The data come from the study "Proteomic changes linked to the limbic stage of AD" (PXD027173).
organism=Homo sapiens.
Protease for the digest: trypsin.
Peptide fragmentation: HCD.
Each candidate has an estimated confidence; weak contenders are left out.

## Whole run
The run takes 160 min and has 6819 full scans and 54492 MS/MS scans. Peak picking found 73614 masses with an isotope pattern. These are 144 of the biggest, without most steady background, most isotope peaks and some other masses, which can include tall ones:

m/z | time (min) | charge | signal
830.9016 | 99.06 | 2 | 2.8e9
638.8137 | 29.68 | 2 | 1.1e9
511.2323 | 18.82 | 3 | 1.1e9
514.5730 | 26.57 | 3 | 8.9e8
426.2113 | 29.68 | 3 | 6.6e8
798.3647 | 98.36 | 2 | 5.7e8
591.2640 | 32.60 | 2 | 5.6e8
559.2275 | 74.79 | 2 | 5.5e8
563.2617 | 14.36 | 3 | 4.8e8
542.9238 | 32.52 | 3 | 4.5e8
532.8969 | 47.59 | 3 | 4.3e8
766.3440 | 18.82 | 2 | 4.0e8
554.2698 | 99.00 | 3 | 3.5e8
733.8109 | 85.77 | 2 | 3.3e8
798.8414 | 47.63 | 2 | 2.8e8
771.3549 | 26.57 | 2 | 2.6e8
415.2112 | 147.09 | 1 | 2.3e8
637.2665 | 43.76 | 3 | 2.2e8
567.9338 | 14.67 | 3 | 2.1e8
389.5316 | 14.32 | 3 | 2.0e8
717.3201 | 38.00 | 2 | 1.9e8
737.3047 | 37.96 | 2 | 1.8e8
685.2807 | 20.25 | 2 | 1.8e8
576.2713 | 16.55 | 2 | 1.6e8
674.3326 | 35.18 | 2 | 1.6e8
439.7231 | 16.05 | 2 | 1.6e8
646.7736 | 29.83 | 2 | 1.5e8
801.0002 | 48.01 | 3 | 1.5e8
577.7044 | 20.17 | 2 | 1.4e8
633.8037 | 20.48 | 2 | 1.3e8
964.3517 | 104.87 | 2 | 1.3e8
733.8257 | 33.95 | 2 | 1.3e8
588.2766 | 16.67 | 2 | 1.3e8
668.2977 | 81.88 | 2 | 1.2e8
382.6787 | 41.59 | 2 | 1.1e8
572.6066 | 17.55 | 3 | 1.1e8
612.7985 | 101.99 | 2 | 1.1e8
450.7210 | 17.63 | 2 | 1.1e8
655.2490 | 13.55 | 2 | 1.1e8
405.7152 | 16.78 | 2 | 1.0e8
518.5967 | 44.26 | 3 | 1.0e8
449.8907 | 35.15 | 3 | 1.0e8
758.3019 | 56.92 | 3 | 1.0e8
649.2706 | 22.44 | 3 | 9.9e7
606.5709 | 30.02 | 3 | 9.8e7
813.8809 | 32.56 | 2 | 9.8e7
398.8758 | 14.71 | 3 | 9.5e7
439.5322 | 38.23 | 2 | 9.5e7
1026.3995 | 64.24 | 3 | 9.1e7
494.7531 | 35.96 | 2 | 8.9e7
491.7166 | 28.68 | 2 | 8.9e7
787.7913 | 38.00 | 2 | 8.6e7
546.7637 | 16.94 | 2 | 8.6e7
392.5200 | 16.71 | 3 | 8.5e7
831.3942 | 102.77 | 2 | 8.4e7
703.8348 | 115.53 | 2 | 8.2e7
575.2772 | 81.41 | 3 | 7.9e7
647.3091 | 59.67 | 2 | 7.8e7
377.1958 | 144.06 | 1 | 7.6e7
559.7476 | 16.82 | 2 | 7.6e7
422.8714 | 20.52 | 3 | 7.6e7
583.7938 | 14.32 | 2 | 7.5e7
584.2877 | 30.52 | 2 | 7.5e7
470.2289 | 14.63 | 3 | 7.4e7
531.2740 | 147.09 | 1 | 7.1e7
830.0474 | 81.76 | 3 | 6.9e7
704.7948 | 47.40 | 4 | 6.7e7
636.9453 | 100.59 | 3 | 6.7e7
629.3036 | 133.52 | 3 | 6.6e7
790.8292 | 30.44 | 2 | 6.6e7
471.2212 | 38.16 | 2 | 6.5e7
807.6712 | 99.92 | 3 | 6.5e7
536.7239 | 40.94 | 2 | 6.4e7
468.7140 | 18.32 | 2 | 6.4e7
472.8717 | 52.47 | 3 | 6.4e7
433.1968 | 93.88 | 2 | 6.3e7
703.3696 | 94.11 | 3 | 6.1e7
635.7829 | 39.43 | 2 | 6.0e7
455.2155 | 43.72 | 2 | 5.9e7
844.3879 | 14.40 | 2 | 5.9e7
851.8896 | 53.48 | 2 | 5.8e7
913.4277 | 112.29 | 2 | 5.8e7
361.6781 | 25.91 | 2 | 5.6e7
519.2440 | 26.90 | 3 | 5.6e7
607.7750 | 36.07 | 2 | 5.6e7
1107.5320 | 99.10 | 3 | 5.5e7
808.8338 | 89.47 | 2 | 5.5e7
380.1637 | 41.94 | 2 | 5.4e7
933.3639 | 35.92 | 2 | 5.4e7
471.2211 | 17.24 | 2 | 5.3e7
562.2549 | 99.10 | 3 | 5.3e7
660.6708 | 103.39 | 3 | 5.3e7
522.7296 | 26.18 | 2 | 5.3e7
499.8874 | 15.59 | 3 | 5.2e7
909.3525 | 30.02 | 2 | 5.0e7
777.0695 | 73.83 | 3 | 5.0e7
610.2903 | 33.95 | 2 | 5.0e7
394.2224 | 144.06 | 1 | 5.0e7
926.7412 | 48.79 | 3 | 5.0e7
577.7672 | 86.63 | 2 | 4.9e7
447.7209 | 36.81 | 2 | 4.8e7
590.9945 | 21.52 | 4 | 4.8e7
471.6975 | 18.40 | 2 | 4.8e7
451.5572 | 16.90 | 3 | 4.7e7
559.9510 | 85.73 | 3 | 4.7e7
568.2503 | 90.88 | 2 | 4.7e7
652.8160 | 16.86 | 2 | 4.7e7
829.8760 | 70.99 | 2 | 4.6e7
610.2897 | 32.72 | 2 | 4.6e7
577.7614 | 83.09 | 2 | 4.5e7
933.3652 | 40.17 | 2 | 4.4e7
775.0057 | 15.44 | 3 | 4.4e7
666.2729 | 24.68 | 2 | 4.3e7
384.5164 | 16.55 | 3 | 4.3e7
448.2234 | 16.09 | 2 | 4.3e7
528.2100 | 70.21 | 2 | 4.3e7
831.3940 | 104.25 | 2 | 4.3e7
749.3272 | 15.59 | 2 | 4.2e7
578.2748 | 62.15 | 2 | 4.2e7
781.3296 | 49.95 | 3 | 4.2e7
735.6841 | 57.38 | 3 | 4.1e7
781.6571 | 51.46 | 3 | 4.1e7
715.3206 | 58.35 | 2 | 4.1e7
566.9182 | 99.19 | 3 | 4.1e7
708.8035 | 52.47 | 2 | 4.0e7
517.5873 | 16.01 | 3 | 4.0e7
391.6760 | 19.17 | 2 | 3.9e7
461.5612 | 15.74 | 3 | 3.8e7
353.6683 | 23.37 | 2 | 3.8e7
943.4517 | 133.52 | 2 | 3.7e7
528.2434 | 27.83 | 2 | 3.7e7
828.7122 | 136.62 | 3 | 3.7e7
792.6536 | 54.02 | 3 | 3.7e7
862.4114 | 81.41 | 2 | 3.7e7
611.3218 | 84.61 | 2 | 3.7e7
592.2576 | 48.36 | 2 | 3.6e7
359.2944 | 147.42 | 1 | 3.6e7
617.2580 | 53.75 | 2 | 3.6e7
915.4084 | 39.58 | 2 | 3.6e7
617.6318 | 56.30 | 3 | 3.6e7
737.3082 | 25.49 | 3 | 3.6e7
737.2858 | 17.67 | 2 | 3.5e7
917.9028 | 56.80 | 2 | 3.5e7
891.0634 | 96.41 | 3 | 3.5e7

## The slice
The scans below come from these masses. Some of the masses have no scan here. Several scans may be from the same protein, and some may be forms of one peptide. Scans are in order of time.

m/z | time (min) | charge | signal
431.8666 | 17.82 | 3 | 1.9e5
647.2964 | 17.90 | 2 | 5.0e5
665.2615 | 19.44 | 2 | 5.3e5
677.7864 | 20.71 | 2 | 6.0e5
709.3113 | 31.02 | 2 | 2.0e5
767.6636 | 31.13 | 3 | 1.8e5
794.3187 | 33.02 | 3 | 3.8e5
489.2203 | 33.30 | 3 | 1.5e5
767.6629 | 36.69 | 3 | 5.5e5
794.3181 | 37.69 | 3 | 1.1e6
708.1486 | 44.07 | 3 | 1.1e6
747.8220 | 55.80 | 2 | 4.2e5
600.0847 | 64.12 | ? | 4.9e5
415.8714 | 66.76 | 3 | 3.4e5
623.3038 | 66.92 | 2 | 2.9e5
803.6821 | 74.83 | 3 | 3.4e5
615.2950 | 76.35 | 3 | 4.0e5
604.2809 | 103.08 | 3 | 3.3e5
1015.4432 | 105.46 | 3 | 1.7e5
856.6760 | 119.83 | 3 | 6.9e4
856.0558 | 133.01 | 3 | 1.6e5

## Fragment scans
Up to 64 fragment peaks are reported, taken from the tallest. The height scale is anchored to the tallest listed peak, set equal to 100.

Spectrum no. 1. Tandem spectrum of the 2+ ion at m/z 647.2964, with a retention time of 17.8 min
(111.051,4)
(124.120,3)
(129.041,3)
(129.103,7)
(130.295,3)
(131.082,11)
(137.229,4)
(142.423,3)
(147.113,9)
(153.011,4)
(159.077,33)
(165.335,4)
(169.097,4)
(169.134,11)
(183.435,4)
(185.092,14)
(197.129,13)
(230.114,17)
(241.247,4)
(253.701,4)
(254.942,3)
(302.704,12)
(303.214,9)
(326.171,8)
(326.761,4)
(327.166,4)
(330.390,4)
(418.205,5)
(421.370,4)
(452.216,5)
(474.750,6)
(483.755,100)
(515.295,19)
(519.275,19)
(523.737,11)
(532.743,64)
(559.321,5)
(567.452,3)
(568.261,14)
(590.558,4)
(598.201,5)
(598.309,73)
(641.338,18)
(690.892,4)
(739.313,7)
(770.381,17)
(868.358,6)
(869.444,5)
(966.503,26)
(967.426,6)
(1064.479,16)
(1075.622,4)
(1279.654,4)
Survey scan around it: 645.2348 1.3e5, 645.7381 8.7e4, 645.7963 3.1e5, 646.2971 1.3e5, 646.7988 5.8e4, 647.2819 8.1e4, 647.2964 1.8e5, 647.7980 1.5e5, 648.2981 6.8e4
Top candidate: SAAPVEGS[Phospho]PDRK
Probability: 0.99
Ion assignments: 129.10 [y_1-18], 131.08 [a_2], 147.11 [y_1], 159.08 [b_2], 169.10 [int. AP], 169.13 [int. PV-28], 197.13 [int. PV], 230.11 [b_3], 303.21 [y_2], 326.17 [int. PVE], 327.17 [b_4], 483.76 [y_9-98(2+)], 515.30 [y_4], 519.28 [y_10-98(2+)], 523.74 [y_9-18(2+)], 532.74 [y_9(2+)], 568.26 [y_10(2+)], 598.31 [precursor-98(2+)], 641.34 [y_6-98], 739.31 [y_6], 770.38 [y_7-98], 868.36 [y_7], 869.44 [y_8-98], 966.50 [y_9-98], 967.43 [y_8], 1064.48 [y_9]

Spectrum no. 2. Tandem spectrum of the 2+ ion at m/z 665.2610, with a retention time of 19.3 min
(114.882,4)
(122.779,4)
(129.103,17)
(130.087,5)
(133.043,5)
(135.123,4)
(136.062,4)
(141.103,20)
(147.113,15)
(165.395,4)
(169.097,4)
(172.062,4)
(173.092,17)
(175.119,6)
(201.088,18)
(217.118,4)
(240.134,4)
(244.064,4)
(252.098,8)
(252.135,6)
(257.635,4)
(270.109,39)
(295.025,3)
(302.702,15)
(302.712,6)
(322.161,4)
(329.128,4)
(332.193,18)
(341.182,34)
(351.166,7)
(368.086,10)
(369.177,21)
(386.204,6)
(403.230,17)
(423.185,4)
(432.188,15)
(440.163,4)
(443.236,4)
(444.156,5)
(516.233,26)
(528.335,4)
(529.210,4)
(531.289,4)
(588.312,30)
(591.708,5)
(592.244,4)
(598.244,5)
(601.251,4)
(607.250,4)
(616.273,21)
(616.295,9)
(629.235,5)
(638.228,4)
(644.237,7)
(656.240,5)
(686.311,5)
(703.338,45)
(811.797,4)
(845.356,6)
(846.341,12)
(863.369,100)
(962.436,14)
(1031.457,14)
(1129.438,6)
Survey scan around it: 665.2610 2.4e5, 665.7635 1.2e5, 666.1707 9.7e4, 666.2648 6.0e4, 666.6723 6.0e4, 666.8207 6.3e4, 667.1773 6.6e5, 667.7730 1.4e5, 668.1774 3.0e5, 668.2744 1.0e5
Top candidate: AES[Phospho]VC[Carbamidomethyl]DGQAGQK
Probability: 0.99
Ion assignments: 129.10 [y_1-18], 130.09 [y_1-17], 133.04 [C(cam) immonium], 147.11 [y_1], 173.09 [a_2], 201.09 [b_2], 270.11 [b_3-98], 332.19 [y_3], 368.09 [b_3], 369.18 [b_4-98], 386.20 [y_4-17], 403.23 [y_4], 423.19 [y_8-18(2+)], 432.19 [y_8(2+)], 516.23 [y_10-98(2+)], 529.21 [b_5-98], 531.29 [y_5], 588.31 [y_6], 616.27 [precursor-98(2+)], 644.24 [b_6-98], 686.31 [y_7-17], 703.34 [y_7], 845.36 [y_8-18], 846.34 [y_8-17], 863.37 [y_8], 962.44 [y_9], 1031.46 [y_10-98], 1129.44 [y_10]

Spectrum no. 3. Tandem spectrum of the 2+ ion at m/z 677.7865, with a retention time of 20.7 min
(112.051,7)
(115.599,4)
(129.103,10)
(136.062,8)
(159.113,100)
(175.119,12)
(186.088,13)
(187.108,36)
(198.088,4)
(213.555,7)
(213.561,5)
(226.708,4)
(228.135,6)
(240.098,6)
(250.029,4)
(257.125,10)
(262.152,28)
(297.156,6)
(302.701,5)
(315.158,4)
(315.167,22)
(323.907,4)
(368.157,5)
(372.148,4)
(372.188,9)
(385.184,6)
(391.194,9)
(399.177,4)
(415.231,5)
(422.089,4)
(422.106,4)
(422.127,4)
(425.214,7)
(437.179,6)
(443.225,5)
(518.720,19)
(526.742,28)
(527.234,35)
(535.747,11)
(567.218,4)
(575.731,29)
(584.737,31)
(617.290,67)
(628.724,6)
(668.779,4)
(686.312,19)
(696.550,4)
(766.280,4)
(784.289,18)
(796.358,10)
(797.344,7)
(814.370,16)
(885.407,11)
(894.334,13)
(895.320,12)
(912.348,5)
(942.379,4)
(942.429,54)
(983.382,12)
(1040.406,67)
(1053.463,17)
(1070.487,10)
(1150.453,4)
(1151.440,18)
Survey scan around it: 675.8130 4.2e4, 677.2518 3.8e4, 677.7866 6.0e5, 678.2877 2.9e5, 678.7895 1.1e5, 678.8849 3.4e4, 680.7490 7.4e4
Top candidate: SVQGAQS[Phospho]PEESR
Probability: 0.99
Ion assignments: 159.11 [a_2], 175.12 [y_1], 186.09 [int. QG], 187.11 [b_2], 228.14 [int. VQ], 257.13 [int. QGA], 262.15 [y_2], 297.16 [b_3-18], 315.17 [b_3], 372.19 [b_4], 385.18 [int. QGAQ], 391.19 [y_3], 415.23 [a_5], 425.21 [b_5-18], 443.23 [b_5], 535.75 [y_10-98(2+)], 575.73 [y_10-18(2+)], 584.74 [y_10(2+)], 617.29 [y_5], 668.78 [precursor-18(2+)], 686.31 [y_6-98], 766.28 [y_6-18], 784.29 [y_6], 814.37 [y_7-98], 885.41 [y_8-98], 894.33 [y_7-18], 895.32 [y_7-17], 912.35 [y_7], 942.43 [y_9-98], 983.38 [y_8], 1040.41 [y_9], 1070.49 [y_10-98], 1150.45 [y_10-18], 1151.44 [y_10-17]

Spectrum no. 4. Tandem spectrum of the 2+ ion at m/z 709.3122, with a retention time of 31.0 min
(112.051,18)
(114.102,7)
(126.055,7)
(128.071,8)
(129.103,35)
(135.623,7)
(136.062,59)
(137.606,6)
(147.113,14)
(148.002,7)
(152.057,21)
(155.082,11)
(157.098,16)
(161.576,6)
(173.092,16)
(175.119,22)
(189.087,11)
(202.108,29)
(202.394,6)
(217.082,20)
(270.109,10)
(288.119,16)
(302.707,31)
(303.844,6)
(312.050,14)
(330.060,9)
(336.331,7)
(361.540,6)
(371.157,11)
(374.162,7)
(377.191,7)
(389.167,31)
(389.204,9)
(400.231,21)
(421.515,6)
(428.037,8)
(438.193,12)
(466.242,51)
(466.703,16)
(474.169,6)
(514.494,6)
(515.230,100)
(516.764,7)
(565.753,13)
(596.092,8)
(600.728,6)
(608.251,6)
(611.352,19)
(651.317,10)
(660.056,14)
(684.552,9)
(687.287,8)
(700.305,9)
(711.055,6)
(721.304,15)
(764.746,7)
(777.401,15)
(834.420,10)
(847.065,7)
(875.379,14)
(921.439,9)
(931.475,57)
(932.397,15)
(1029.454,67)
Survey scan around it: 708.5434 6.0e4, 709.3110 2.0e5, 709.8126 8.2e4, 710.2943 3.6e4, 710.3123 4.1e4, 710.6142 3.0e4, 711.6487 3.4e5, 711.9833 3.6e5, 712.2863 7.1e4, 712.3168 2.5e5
Top candidate: ATDTPGPGPGS[Phospho]PQR
Probability: 0.99
Ion assignments: 155.08 [b_2-18], 173.09 [b_2], 175.12 [y_1], 189.09 [int. TD-28], 217.08 [int. TD], 270.11 [b_3-18], 288.12 [b_3], 371.16 [b_4-18], 389.17 [b_4], 389.20 [y_8-98(2+)], 400.23 [y_3], 438.19 [y_8(2+)], 466.24 [y_10-98(2+)], 466.70 [y_9(2+)], 515.23 [y_10(2+)], 516.76 [y_11-98(2+)], 565.75 [y_11(2+)], 700.31 [precursor-18(2+)], 721.30 [y_6], 777.40 [y_8-98], 834.42 [y_9-98], 875.38 [y_8], 931.48 [y_10-98], 932.40 [y_9], 1029.45 [y_10]

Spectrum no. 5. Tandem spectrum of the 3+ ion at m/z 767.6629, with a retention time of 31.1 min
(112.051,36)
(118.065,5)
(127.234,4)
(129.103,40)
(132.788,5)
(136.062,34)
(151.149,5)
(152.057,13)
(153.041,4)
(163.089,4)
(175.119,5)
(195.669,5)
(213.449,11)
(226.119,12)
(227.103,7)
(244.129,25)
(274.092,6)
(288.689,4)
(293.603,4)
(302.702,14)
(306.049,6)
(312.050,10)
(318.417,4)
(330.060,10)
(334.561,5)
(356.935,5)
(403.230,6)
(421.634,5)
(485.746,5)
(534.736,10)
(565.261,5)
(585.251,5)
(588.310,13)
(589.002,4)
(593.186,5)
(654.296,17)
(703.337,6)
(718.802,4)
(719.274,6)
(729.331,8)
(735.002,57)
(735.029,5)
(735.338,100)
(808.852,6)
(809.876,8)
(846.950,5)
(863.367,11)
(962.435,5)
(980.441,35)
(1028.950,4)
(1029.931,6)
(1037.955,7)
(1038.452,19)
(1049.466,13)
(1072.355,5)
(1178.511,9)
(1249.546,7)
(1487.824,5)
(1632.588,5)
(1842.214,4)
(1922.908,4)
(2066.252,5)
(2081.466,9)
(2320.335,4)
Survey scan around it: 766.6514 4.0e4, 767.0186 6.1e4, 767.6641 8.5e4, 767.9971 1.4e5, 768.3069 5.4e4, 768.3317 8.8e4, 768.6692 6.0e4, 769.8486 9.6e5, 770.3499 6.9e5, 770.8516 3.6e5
Relative to scan 2, the neutral mass is about 971.46 Da heavier. The peaks in common include that scan's y_4, y_6, y_7, y_8 and y_9.
Top candidate: KDPEDTAS[Phospho]KAESVC[Carbamidomethyl]DGQAGQK
Probability: 0.65
Close rivals: KDPEDT[Phospho]ASKAESVC[Carbamidomethyl]DGQAGQK (0.35)
Ion assignments, taking the likeliest candidate: 129.10 [y_1-18], 226.12 [b_2-18], 227.10 [b_2-17], 244.13 [b_2], 403.23 [y_4], 585.25 [b_5], 588.31 [y_6], 703.34 [y_7], 735.00 [precursor-98(3+)], 735.34 [precursor-98(3+)+i], 809.88 [y_16-98(2+)], 863.37 [y_8], 962.44 [y_9], 980.44 [y_19-98(2+)], 1028.95 [b_20-98(2+)], 1037.96 [y_20-98(2+)], 1049.47 [y_10], 1178.51 [y_11], 1249.55 [y_12]

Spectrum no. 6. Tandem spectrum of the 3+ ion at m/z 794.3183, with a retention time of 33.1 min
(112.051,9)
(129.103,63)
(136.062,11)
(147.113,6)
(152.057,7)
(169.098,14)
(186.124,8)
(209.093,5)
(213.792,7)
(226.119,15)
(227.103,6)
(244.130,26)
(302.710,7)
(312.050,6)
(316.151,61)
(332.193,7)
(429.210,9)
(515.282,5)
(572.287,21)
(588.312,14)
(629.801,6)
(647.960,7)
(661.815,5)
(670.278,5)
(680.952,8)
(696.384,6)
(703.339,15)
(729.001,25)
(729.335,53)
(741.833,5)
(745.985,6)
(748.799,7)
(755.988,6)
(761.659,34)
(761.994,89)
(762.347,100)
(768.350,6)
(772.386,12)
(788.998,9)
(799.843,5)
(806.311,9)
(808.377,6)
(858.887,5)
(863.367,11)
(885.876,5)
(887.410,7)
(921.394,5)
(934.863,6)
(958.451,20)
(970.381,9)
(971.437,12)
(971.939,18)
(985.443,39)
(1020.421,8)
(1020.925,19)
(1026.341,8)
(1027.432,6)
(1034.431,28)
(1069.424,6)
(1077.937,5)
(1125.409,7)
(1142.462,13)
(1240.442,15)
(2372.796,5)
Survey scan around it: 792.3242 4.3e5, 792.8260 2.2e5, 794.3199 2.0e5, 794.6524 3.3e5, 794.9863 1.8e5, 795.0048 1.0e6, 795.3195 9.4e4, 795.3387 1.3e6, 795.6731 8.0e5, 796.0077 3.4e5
Against scan 2, the neutral mass is about 1051.43 Da heavier. The peaks in common include scan 2's y_1, y_3, y_6, y_7 and y_8.
Top candidate: KDPEDTAS[Phospho]KAES[Phospho]VC[Carbamidomethyl]DGQAGQK
Probability: 0.50
Close rivals: KDPEDT[Phospho]ASKAES[Phospho]VC[Carbamidomethyl]DGQAGQK (0.20); KDPEDT[Phospho]AS[Phospho]KAESVC[Carbamidomethyl]DGQAGQK (0.15)
Ion assignments, taking the likeliest candidate: 129.10 [y_1-18], 147.11 [y_1], 226.12 [b_2-18], 227.10 [b_2-17], 244.13 [b_2], 332.19 [y_3], 588.31 [y_6], 703.34 [y_7], 761.66 [precursor-98(3+)], 761.99 [precursor-98(3+)+i], 863.37 [y_8], 1020.42 [y_19-98(2+)], 1020.93 [y_19-98(2+)+i], 1077.94 [y_20-98(2+)]

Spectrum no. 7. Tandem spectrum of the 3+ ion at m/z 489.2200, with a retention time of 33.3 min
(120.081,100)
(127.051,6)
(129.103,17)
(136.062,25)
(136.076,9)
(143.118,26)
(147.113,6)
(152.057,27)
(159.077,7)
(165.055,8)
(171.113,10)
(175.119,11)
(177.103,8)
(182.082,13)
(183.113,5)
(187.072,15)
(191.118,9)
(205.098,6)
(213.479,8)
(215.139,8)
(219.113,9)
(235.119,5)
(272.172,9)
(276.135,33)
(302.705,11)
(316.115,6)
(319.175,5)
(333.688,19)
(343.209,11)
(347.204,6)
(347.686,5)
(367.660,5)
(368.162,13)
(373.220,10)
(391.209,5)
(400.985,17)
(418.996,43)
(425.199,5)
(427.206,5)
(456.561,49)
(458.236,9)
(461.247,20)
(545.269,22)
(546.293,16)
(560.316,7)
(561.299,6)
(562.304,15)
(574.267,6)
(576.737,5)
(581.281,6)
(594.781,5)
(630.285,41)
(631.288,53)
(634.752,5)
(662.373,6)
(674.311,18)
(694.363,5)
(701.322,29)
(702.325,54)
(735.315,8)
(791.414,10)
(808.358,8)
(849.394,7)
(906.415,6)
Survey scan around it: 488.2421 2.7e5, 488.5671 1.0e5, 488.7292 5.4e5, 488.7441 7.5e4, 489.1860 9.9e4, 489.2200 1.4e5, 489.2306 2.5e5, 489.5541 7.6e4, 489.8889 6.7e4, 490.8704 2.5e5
Top candidate: GS[Phospho]GSRPGIEGDTPR
Probability: 0.80
Close rivals: GSGS[Phospho]RPGIEGDTPR (0.20)
Ion assignments, taking the likeliest candidate: 127.05 [b_2-98], 175.12 [y_1], 272.17 [y_2], 347.69 [b_8-98(2+)], 373.22 [y_3], 427.21 [b_5-98], 456.56 [precursor-98(3+)], 545.27 [y_5], 581.28 [b_7-98], 674.31 [y_6], 694.36 [b_8-98]

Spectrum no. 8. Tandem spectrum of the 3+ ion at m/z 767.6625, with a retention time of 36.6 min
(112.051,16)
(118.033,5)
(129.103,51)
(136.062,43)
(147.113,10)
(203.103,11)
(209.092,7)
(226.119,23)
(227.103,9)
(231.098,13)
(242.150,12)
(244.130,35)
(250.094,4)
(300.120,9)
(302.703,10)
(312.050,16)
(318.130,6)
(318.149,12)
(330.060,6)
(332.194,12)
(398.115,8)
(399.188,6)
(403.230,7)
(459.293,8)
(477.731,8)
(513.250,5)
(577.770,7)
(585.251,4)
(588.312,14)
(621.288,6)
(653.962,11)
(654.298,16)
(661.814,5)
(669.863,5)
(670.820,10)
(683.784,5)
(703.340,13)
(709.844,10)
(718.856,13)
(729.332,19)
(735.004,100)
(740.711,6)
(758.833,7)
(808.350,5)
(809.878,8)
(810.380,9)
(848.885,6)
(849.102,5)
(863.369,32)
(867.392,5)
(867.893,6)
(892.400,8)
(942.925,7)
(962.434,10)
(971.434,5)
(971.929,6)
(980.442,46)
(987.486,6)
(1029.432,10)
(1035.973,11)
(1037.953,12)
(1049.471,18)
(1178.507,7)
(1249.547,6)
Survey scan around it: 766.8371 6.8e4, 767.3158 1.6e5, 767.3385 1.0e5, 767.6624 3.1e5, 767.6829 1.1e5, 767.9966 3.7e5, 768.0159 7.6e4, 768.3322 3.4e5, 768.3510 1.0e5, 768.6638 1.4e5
Compared with scan 2, the neutral mass is about 971.46 Da heavier. Recurring here: that scan's y_1, y_3, y_4, y_6, y_7, y_8 and y_9.
Top candidate: KDPEDT[Phospho]ASKAESVC[Carbamidomethyl]DGQAGQK
Probability: 0.55
Close rivals: KDPEDTAS[Phospho]KAESVC[Carbamidomethyl]DGQAGQK (0.45)
Ion assignments, taking the likeliest candidate: 129.10 [y_1-18], 147.11 [y_1], 226.12 [b_2-18], 227.10 [b_2-17], 244.13 [b_2], 332.19 [y_3], 403.23 [y_4], 477.73 [b_9-98(2+)], 513.25 [b_10-98(2+)], 577.77 [b_11-98(2+)], 585.25 [b_5], 588.31 [y_6], 621.29 [b_12-98(2+)], 670.82 [b_13-98(2+)], 703.34 [y_7], 735.00 [precursor-98(3+)], 808.35 [b_15-98(2+)], 809.88 [y_16-98(2+)], 810.38 [y_16-98(2+)+i], 863.37 [y_8], 867.39 [y_17-98(2+)], 867.89 [y_17-98(2+)+i], 962.43 [y_9], 980.44 [y_19-98(2+)], 1029.43 [y_19(2+)], 1037.95 [y_20-98(2+)], 1049.47 [y_10], 1178.51 [y_11], 1249.55 [y_12]

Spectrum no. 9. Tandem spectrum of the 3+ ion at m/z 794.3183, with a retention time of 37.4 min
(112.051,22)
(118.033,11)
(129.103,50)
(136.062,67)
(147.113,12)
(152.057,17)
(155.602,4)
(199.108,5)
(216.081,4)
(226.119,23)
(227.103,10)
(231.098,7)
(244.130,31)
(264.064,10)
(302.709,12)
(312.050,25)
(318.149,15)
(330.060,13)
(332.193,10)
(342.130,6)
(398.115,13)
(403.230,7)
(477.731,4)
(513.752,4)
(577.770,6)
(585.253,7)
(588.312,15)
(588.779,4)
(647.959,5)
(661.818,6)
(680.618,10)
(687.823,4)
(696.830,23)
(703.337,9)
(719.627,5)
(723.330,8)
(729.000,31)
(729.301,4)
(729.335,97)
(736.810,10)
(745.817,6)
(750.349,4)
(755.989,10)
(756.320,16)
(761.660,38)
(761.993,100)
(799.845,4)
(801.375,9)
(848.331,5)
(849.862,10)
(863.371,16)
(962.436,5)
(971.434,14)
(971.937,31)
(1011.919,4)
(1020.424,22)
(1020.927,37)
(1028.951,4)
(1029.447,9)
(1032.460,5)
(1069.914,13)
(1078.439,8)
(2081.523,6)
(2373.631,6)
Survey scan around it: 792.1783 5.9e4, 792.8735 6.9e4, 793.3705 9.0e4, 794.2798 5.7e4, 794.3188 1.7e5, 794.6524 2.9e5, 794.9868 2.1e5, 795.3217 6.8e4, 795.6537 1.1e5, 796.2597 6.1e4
Compared with scan 2, the neutral mass is about 1051.43 Da heavier. The peaks in common include that scan's y_1, y_3, y_4, y_6, y_7, y_8 and y_9.
Top candidate: KDPEDTAS[Phospho]KAES[Phospho]VC[Carbamidomethyl]DGQAGQK
Probability: 0.65
Close rivals: KDPEDT[Phospho]ASKAES[Phospho]VC[Carbamidomethyl]DGQAGQK (0.35)
Ion assignments, taking the likeliest candidate: 129.10 [y_1-18], 147.11 [y_1], 226.12 [b_2-18], 227.10 [b_2-17], 244.13 [b_2], 332.19 [y_3], 342.13 [int. DPE], 403.23 [y_4], 477.73 [b_9-98(2+)], 577.77 [b_11-98(2+)], 585.25 [b_5], 588.31 [y_6], 703.34 [y_7], 761.66 [precursor-98(3+)], 761.99 [precursor-98(3+)+i], 848.33 [y_15(2+)], 849.86 [y_16-98(2+)], 863.37 [y_8], 962.44 [y_9], 1020.42 [y_19-98(2+)], 1020.93 [y_19-98(2+)+i]

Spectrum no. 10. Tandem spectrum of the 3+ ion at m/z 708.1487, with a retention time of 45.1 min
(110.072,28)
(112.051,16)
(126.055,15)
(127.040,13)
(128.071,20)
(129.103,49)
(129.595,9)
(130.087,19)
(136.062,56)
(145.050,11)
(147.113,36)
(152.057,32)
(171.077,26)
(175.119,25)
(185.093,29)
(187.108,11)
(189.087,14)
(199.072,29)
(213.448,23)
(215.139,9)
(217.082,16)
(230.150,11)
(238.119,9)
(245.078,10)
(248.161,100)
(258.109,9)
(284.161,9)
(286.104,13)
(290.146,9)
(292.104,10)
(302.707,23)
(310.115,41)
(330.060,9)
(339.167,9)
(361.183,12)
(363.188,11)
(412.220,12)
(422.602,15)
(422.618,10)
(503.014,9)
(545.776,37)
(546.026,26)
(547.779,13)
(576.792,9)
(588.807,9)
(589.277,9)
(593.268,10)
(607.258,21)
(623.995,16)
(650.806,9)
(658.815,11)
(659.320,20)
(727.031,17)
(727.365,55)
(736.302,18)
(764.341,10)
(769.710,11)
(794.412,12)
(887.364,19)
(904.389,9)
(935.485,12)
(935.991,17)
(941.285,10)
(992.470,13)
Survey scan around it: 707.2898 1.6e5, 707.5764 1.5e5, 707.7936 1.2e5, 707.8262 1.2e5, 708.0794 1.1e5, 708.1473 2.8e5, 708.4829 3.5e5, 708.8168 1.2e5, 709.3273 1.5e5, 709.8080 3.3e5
Top candidate: no peptide assigned

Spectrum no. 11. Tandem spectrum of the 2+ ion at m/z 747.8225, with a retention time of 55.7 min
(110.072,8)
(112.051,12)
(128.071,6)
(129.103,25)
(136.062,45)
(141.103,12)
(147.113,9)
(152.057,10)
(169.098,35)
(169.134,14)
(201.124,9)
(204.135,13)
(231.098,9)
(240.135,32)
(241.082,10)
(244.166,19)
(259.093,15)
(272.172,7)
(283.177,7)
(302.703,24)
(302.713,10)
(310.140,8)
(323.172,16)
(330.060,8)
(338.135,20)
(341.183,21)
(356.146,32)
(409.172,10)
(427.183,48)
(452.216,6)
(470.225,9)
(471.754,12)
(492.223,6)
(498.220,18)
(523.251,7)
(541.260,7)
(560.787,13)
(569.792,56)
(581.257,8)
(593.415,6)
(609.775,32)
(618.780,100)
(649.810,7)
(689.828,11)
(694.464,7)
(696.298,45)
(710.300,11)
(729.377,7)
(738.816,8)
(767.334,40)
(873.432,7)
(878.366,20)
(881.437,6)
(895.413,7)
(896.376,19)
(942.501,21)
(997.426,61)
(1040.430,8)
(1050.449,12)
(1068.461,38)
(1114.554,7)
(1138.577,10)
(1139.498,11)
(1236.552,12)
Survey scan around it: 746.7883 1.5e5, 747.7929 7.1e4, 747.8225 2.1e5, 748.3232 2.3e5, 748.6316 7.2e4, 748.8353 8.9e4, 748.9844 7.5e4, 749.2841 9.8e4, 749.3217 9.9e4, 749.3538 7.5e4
Top candidate: EEPVS[Phospho]SGPEEAVGK
Probability: 0.95
Close rivals: EEPVSS[Phospho]GPEEAVGK (0.05)
Ion assignments, taking the likeliest candidate: 129.10 [y_1-18], 147.11 [y_1], 204.14 [y_2], 231.10 [a_2], 241.08 [b_2-18], 259.09 [b_2], 338.14 [b_3-18], 356.15 [b_3], 427.18 [int. PEEA], 569.79 [y_12-98(2+)], 609.78 [y_12-18(2+)], 618.78 [y_12(2+)], 729.38 [y_7], 738.82 [precursor-18(2+)], 873.43 [y_9], 1040.43 [y_10], 1138.58 [y_12-98], 1139.50 [y_11], 1236.55 [y_12]

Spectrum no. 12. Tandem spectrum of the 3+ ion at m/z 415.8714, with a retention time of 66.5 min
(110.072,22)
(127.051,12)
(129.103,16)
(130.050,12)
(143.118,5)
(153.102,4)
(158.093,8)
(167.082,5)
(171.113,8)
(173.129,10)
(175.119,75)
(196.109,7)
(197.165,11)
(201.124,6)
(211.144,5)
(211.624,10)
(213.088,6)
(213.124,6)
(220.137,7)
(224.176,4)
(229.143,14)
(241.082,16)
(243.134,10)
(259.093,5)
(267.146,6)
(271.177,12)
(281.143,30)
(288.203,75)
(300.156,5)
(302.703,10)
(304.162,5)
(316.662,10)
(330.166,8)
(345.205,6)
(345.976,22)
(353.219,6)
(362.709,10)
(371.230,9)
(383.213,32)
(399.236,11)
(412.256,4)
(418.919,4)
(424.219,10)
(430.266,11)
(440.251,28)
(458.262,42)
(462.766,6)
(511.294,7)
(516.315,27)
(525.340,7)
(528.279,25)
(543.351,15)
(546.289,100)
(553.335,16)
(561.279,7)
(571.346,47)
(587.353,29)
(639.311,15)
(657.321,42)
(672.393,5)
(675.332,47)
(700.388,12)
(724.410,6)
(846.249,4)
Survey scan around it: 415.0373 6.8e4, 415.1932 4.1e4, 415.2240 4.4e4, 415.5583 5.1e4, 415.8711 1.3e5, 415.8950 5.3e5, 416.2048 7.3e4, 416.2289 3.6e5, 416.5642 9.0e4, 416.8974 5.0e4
Top candidate: GS[Phospho]PSLHAVLER
Probability: 0.99
Ion assignments: 110.07 [H immonium], 127.05 [b_2-98], 158.09 [y_1-17], 175.12 [y_1], 281.14 [b_6-98(2+)], 304.16 [y_2], 316.66 [b_7-98(2+)], 362.71 [y_6(2+)], 383.21 [precursor-98(3+)], 399.24 [y_3-18], 424.22 [b_5-98], 462.77 [y_8(2+)], 511.29 [y_9(2+)], 516.32 [y_4], 561.28 [b_6-98], 587.35 [y_5], 724.41 [y_6]
Probably co-isolated: KIESLEEEIR/3 at m/z 415.89, with 288.20 [y_2], 371.23 [b_3], 458.26 [b_4], 546.29 [y_4], 571.35 [b_5], 675.33 [y_5], 700.39 [b_6]

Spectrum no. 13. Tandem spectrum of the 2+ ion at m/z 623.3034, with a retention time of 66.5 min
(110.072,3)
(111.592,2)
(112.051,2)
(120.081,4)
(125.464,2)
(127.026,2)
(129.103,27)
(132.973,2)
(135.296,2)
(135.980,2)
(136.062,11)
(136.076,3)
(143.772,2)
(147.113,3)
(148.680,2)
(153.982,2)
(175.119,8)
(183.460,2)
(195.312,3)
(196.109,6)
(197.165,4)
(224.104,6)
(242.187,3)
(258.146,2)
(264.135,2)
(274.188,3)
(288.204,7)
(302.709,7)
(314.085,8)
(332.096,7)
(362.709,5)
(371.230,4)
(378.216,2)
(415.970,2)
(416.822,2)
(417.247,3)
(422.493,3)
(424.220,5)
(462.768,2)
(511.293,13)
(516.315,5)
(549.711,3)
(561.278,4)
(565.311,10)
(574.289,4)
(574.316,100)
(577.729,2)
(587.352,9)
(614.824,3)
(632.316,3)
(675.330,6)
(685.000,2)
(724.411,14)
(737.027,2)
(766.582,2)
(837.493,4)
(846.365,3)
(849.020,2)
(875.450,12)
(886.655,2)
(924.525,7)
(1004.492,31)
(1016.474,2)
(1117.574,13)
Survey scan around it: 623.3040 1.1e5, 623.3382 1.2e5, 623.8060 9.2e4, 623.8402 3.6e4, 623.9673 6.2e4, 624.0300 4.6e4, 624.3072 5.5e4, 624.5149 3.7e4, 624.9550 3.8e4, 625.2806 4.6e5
The same neutral mass as scan 12, at another charge and at about the same time. Shared peaks include scan 12's y_1, y_4, y_5, y_6, y_6(2+), y_8(2+) and y_9(2+).
Top candidate: GS[Phospho]PSLHAVLER
Probability: 0.99
Ion assignments: 110.07 [H immonium], 175.12 [y_1], 224.10 [b_3-98], 362.71 [y_6(2+)], 417.25 [y_3], 424.22 [b_5-98], 462.77 [y_8(2+)], 511.29 [y_9(2+)], 516.32 [y_4], 561.28 [b_6-98], 574.32 [precursor-98(2+)], 587.35 [y_5], 632.32 [b_7-98], 724.41 [y_6], 837.49 [y_7], 924.53 [y_8]
Probably co-isolated: KIESLEEEIR/2 at m/z 623.34, with 242.19 [b_2], 288.20 [y_2], 371.23 [b_3], 675.33 [y_5], 875.45 [y_7], 1004.49 [y_8], 1117.57 [y_9]

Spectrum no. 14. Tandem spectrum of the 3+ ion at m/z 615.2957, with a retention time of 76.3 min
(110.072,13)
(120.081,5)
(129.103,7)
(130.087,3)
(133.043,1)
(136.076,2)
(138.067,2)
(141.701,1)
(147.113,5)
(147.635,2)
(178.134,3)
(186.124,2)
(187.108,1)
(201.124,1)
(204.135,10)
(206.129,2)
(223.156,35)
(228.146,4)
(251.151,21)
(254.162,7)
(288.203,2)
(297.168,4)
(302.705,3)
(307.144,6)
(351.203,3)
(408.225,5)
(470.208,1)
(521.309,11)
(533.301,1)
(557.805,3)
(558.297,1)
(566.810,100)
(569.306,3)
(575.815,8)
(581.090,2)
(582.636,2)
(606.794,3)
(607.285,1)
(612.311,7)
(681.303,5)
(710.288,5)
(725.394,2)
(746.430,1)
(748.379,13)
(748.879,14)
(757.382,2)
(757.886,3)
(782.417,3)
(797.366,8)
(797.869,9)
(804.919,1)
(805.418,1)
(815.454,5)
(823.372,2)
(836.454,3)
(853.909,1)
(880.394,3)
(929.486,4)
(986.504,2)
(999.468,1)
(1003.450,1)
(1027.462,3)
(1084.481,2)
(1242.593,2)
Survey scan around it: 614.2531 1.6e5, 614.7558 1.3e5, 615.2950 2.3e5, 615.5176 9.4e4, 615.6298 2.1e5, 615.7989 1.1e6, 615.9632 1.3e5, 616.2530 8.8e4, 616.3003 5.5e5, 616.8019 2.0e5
Top candidate: HIPRPPQLGS[Phospho]PNYC[Carbamidomethyl]K
Probability: 0.90
Ion assignments: 110.07 [H immonium], 129.10 [y_1-18], 130.09 [y_1-17], 133.04 [C(cam) immonium], 136.08 [Y immonium], 147.11 [y_1], 223.16 [a_2], 251.15 [b_2], 307.14 [y_2], 470.21 [y_3], 533.30 [b_10-98(2+)], 582.64 [precursor-98(3+)], 681.30 [y_5], 748.38 [y_13-98(2+)], 748.88 [y_13-98(2+)+i], 797.37 [y_13(2+)], 797.87 [y_13(2+)+i], 804.92 [y_14-98(2+)], 805.42 [y_14-98(2+)+i], 853.91 [y_14(2+)]

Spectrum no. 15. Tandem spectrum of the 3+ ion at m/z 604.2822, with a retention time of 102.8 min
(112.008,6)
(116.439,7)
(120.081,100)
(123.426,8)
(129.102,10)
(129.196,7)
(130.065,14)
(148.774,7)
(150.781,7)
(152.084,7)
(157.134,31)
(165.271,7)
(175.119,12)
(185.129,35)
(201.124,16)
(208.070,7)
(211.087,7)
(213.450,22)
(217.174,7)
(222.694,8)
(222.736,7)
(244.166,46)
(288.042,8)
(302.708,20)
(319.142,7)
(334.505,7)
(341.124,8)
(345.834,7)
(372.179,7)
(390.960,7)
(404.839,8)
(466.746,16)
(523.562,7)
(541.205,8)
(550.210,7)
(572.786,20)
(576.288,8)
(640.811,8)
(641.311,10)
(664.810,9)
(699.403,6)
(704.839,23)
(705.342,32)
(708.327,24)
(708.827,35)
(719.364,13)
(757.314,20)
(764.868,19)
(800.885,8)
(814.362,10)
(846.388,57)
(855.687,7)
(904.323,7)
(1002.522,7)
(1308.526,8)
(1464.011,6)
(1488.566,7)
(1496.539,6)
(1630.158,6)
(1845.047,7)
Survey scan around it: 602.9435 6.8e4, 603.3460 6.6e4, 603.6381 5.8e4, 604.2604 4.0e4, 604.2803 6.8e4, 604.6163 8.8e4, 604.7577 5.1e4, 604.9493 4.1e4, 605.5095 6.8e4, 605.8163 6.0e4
Top candidate: LALSDS[Phospho]PDGRPGGFWR
Probability: 0.90
Ion assignments: 120.08 [F immonium], 157.13 [a_2], 175.12 [y_1], 185.13 [b_2], 466.75 [y_8(2+)], 572.79 [y_10(2+)], 664.81 [y_12-98(2+)], 708.33 [y_13-98(2+)], 708.83 [y_13-98(2+)+i], 719.36 [y_6], 757.31 [y_13(2+)], 764.87 [y_14-98(2+)]

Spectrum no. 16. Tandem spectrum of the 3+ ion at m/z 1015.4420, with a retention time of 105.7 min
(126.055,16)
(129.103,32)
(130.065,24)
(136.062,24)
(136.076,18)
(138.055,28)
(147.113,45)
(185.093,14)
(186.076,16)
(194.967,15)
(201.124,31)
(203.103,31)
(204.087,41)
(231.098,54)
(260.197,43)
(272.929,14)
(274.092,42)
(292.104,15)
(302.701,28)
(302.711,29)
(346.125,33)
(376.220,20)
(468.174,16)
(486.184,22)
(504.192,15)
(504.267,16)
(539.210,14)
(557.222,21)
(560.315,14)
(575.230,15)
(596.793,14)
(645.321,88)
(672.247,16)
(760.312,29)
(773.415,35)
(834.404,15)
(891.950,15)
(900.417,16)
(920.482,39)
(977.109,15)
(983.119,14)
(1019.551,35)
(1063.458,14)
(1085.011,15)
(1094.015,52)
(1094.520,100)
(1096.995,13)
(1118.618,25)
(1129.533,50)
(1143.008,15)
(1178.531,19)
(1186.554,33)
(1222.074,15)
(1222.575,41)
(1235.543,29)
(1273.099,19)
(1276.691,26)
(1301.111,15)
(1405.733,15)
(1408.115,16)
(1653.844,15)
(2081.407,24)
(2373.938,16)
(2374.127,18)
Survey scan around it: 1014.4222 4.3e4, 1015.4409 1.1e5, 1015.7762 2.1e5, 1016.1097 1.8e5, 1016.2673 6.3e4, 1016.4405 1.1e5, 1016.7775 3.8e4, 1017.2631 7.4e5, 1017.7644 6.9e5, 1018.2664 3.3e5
Top candidate: TEDGTANAGS[Phospho]DYEFTEGTVVFKPGDTQK
Probability: 0.98
Ion assignments: 129.10 [y_1-18], 136.08 [Y immonium], 147.11 [y_1], 201.12 [int. TV], 203.10 [a_2], 231.10 [b_2], 346.13 [b_3], 376.22 [y_3], 486.18 [b_5-18], 504.19 [b_5], 557.22 [b_6-18], 575.23 [b_6], 645.32 [y_6], 672.25 [b_7-17], 760.31 [b_8], 773.42 [y_7], 891.95 [y_16(2+)], 920.48 [y_8], 1019.55 [y_9], 1094.02 [y_20-98(2+)], 1094.52 [y_20-98(2+)+i], 1118.62 [y_10], 1129.53 [y_21-98(2+)], 1143.01 [y_20(2+)], 1178.53 [y_21(2+)], 1186.55 [y_22-98(2+)], 1222.07 [y_23-98(2+)], 1222.58 [y_23-98(2+)+i], 1235.54 [y_22(2+)], 1276.69 [y_12], 1301.11 [y_25-98(2+)], 1405.73 [y_13], 1653.84 [y_15]

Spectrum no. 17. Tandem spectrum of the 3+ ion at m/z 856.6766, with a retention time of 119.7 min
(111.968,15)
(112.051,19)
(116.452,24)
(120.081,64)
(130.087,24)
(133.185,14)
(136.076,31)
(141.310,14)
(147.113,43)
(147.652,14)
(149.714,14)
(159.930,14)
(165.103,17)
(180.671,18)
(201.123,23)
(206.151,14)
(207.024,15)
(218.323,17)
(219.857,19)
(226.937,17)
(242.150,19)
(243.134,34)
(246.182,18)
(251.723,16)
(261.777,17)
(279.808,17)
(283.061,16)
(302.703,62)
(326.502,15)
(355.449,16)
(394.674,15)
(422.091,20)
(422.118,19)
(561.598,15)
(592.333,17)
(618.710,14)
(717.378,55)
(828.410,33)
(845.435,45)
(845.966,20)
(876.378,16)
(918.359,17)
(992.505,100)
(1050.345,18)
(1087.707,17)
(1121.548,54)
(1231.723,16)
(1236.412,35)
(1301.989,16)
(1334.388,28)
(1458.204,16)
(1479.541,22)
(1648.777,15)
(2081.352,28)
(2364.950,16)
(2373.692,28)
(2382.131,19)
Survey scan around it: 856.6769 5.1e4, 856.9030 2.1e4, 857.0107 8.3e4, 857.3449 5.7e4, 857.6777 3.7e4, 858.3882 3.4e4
Top candidate: GGGEDFEDT[Phospho]C[Carbamidomethyl]GELEFQNDEIVK
Probability: 0.90
Ion assignments: 120.08 [F immonium], 130.09 [y_1-17], 147.11 [y_1], 246.18 [y_2], 717.38 [y_6], 828.41 [y_7-17], 845.44 [y_7], 992.51 [y_8], 1050.35 [b_10-98], 1121.55 [y_9], 1236.41 [b_12-98], 1334.39 [b_12]

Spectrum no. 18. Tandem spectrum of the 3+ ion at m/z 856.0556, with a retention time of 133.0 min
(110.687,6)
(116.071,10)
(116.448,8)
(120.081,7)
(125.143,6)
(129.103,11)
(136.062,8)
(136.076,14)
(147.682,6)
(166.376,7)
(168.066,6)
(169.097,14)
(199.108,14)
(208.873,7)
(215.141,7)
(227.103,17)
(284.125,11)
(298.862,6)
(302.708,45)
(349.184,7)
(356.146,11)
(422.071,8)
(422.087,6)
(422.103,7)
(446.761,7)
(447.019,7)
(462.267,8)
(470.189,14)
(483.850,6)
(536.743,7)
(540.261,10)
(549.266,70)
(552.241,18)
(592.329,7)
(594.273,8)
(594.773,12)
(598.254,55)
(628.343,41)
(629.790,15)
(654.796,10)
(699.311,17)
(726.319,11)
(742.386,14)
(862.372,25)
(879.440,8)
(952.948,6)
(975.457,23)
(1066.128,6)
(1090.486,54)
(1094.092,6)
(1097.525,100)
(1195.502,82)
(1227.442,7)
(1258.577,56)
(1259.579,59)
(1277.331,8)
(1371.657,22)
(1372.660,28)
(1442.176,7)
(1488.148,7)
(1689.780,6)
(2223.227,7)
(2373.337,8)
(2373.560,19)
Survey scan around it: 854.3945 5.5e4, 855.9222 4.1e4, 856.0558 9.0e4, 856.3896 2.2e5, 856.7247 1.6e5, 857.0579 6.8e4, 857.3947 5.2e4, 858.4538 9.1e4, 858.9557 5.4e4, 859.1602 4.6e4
Top candidate: DEGHLFYIDPAIPEENPS[Phospho]LSSR
Probability: 0.98
Ion assignments: 120.08 [F immonium], 136.08 [Y immonium], 169.10 [int. PA], 199.11 [int. PE-28], 227.10 [int. PE], 284.13 [int. DPA], 349.18 [y_3], 356.15 [int. PEE], 462.27 [y_4], 470.19 [int. PEEN], 536.74 [b_9-18(2+)], 549.27 [y_10-98(2+)], 552.24 [b_5], 594.27 [b_10(2+)], 594.77 [b_10(2+)+i], 598.25 [y_10(2+)], 628.34 [y_6-98], 629.79 [b_11(2+)], 654.80 [y_11(2+)], 699.31 [b_6], 726.32 [y_6], 742.39 [y_7-98], 862.37 [b_7], 975.46 [b_8], 1090.49 [b_9], 1097.53 [y_10-98], 1195.50 [y_10], 1258.58 [b_11], 1259.58 [b_11+i], 1371.66 [b_12], 1372.66 [b_12+i]

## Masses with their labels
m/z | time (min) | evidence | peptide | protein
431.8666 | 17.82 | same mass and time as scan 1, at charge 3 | SAAPVEGS[Phospho]PDRK | RAB11FIP5
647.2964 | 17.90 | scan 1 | SAAPVEGS[Phospho]PDRK | RAB11FIP5
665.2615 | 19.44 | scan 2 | AES[Phospho]VC[Carbamidomethyl]DGQAGQK | BCAS1
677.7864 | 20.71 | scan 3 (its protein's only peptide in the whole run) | SVQGAQS[Phospho]PEESR | PIP5KL1 (rests on one peptide)
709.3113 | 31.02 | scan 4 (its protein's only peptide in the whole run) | ATDTPGPGPGS[Phospho]PQR | CACNA1H (rests on one peptide)
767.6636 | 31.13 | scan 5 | KDPEDTAS[Phospho]KAESVC[Carbamidomethyl]DGQAGQK (site uncertain) | BCAS1
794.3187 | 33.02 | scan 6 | KDPEDTAS[Phospho]KAES[Phospho]VC[Carbamidomethyl]DGQAGQK (site uncertain) | BCAS1
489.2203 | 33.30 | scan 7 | GS[Phospho]GSRPGIEGDTPR (site uncertain) | DPYSL3
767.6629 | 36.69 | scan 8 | KDPEDT[Phospho]ASKAESVC[Carbamidomethyl]DGQAGQK (site uncertain) | BCAS1
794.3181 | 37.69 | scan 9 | KDPEDTAS[Phospho]KAES[Phospho]VC[Carbamidomethyl]DGQAGQK (site uncertain) | BCAS1
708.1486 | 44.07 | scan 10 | unassigned | -
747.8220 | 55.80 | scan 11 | EEPVS[Phospho]SGPEEAVGK (site uncertain) | NOP56
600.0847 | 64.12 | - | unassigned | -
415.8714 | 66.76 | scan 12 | GS[Phospho]PSLHAVLER | DAGLA
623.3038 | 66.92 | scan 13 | GS[Phospho]PSLHAVLER | DAGLA
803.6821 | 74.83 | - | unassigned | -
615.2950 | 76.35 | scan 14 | HIPRPPQLGS[Phospho]PNYC[Carbamidomethyl]K | KCNC1
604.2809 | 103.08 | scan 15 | LALSDS[Phospho]PDGRPGGFWR | KCNC1
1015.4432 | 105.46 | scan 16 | TEDGTANAGS[Phospho]DYEFTEGTVVFKPGDTQK | SLC8A1
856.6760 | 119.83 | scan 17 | GGGEDFEDT[Phospho]C[Carbamidomethyl]GELEFQNDEIVK | SLC8A1
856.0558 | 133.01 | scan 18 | DEGHLFYIDPAIPEENPS[Phospho]LSSR | DAGLA

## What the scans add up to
- Scans 2, 5, 6, 8 and 9: 2 peptides of Isoform 2 of Breast carcinoma-amplified sequence 1 (BCAS1, O75363-2). These scans cover residues 304-324 of its 614 residues.
- Scans 12, 13 and 18: 2 peptides of Diacylglycerol lipase-alpha (DAGLA, Q9Y4D2). These scans cover residues 805-837 of its 1042 residues.
- Scans 14 and 15: 2 peptides of Voltage-gated potassium channel KCNC1 (KCNC1, P48547). These scans cover residues 155-170 and 459-473 of its 511 residues.
- Scans 16 and 17: 2 peptides of Sodium/calcium exchanger 1 (SLC8A1, P32418). These scans cover residues 446-473 and 583-604 of its 973 residues.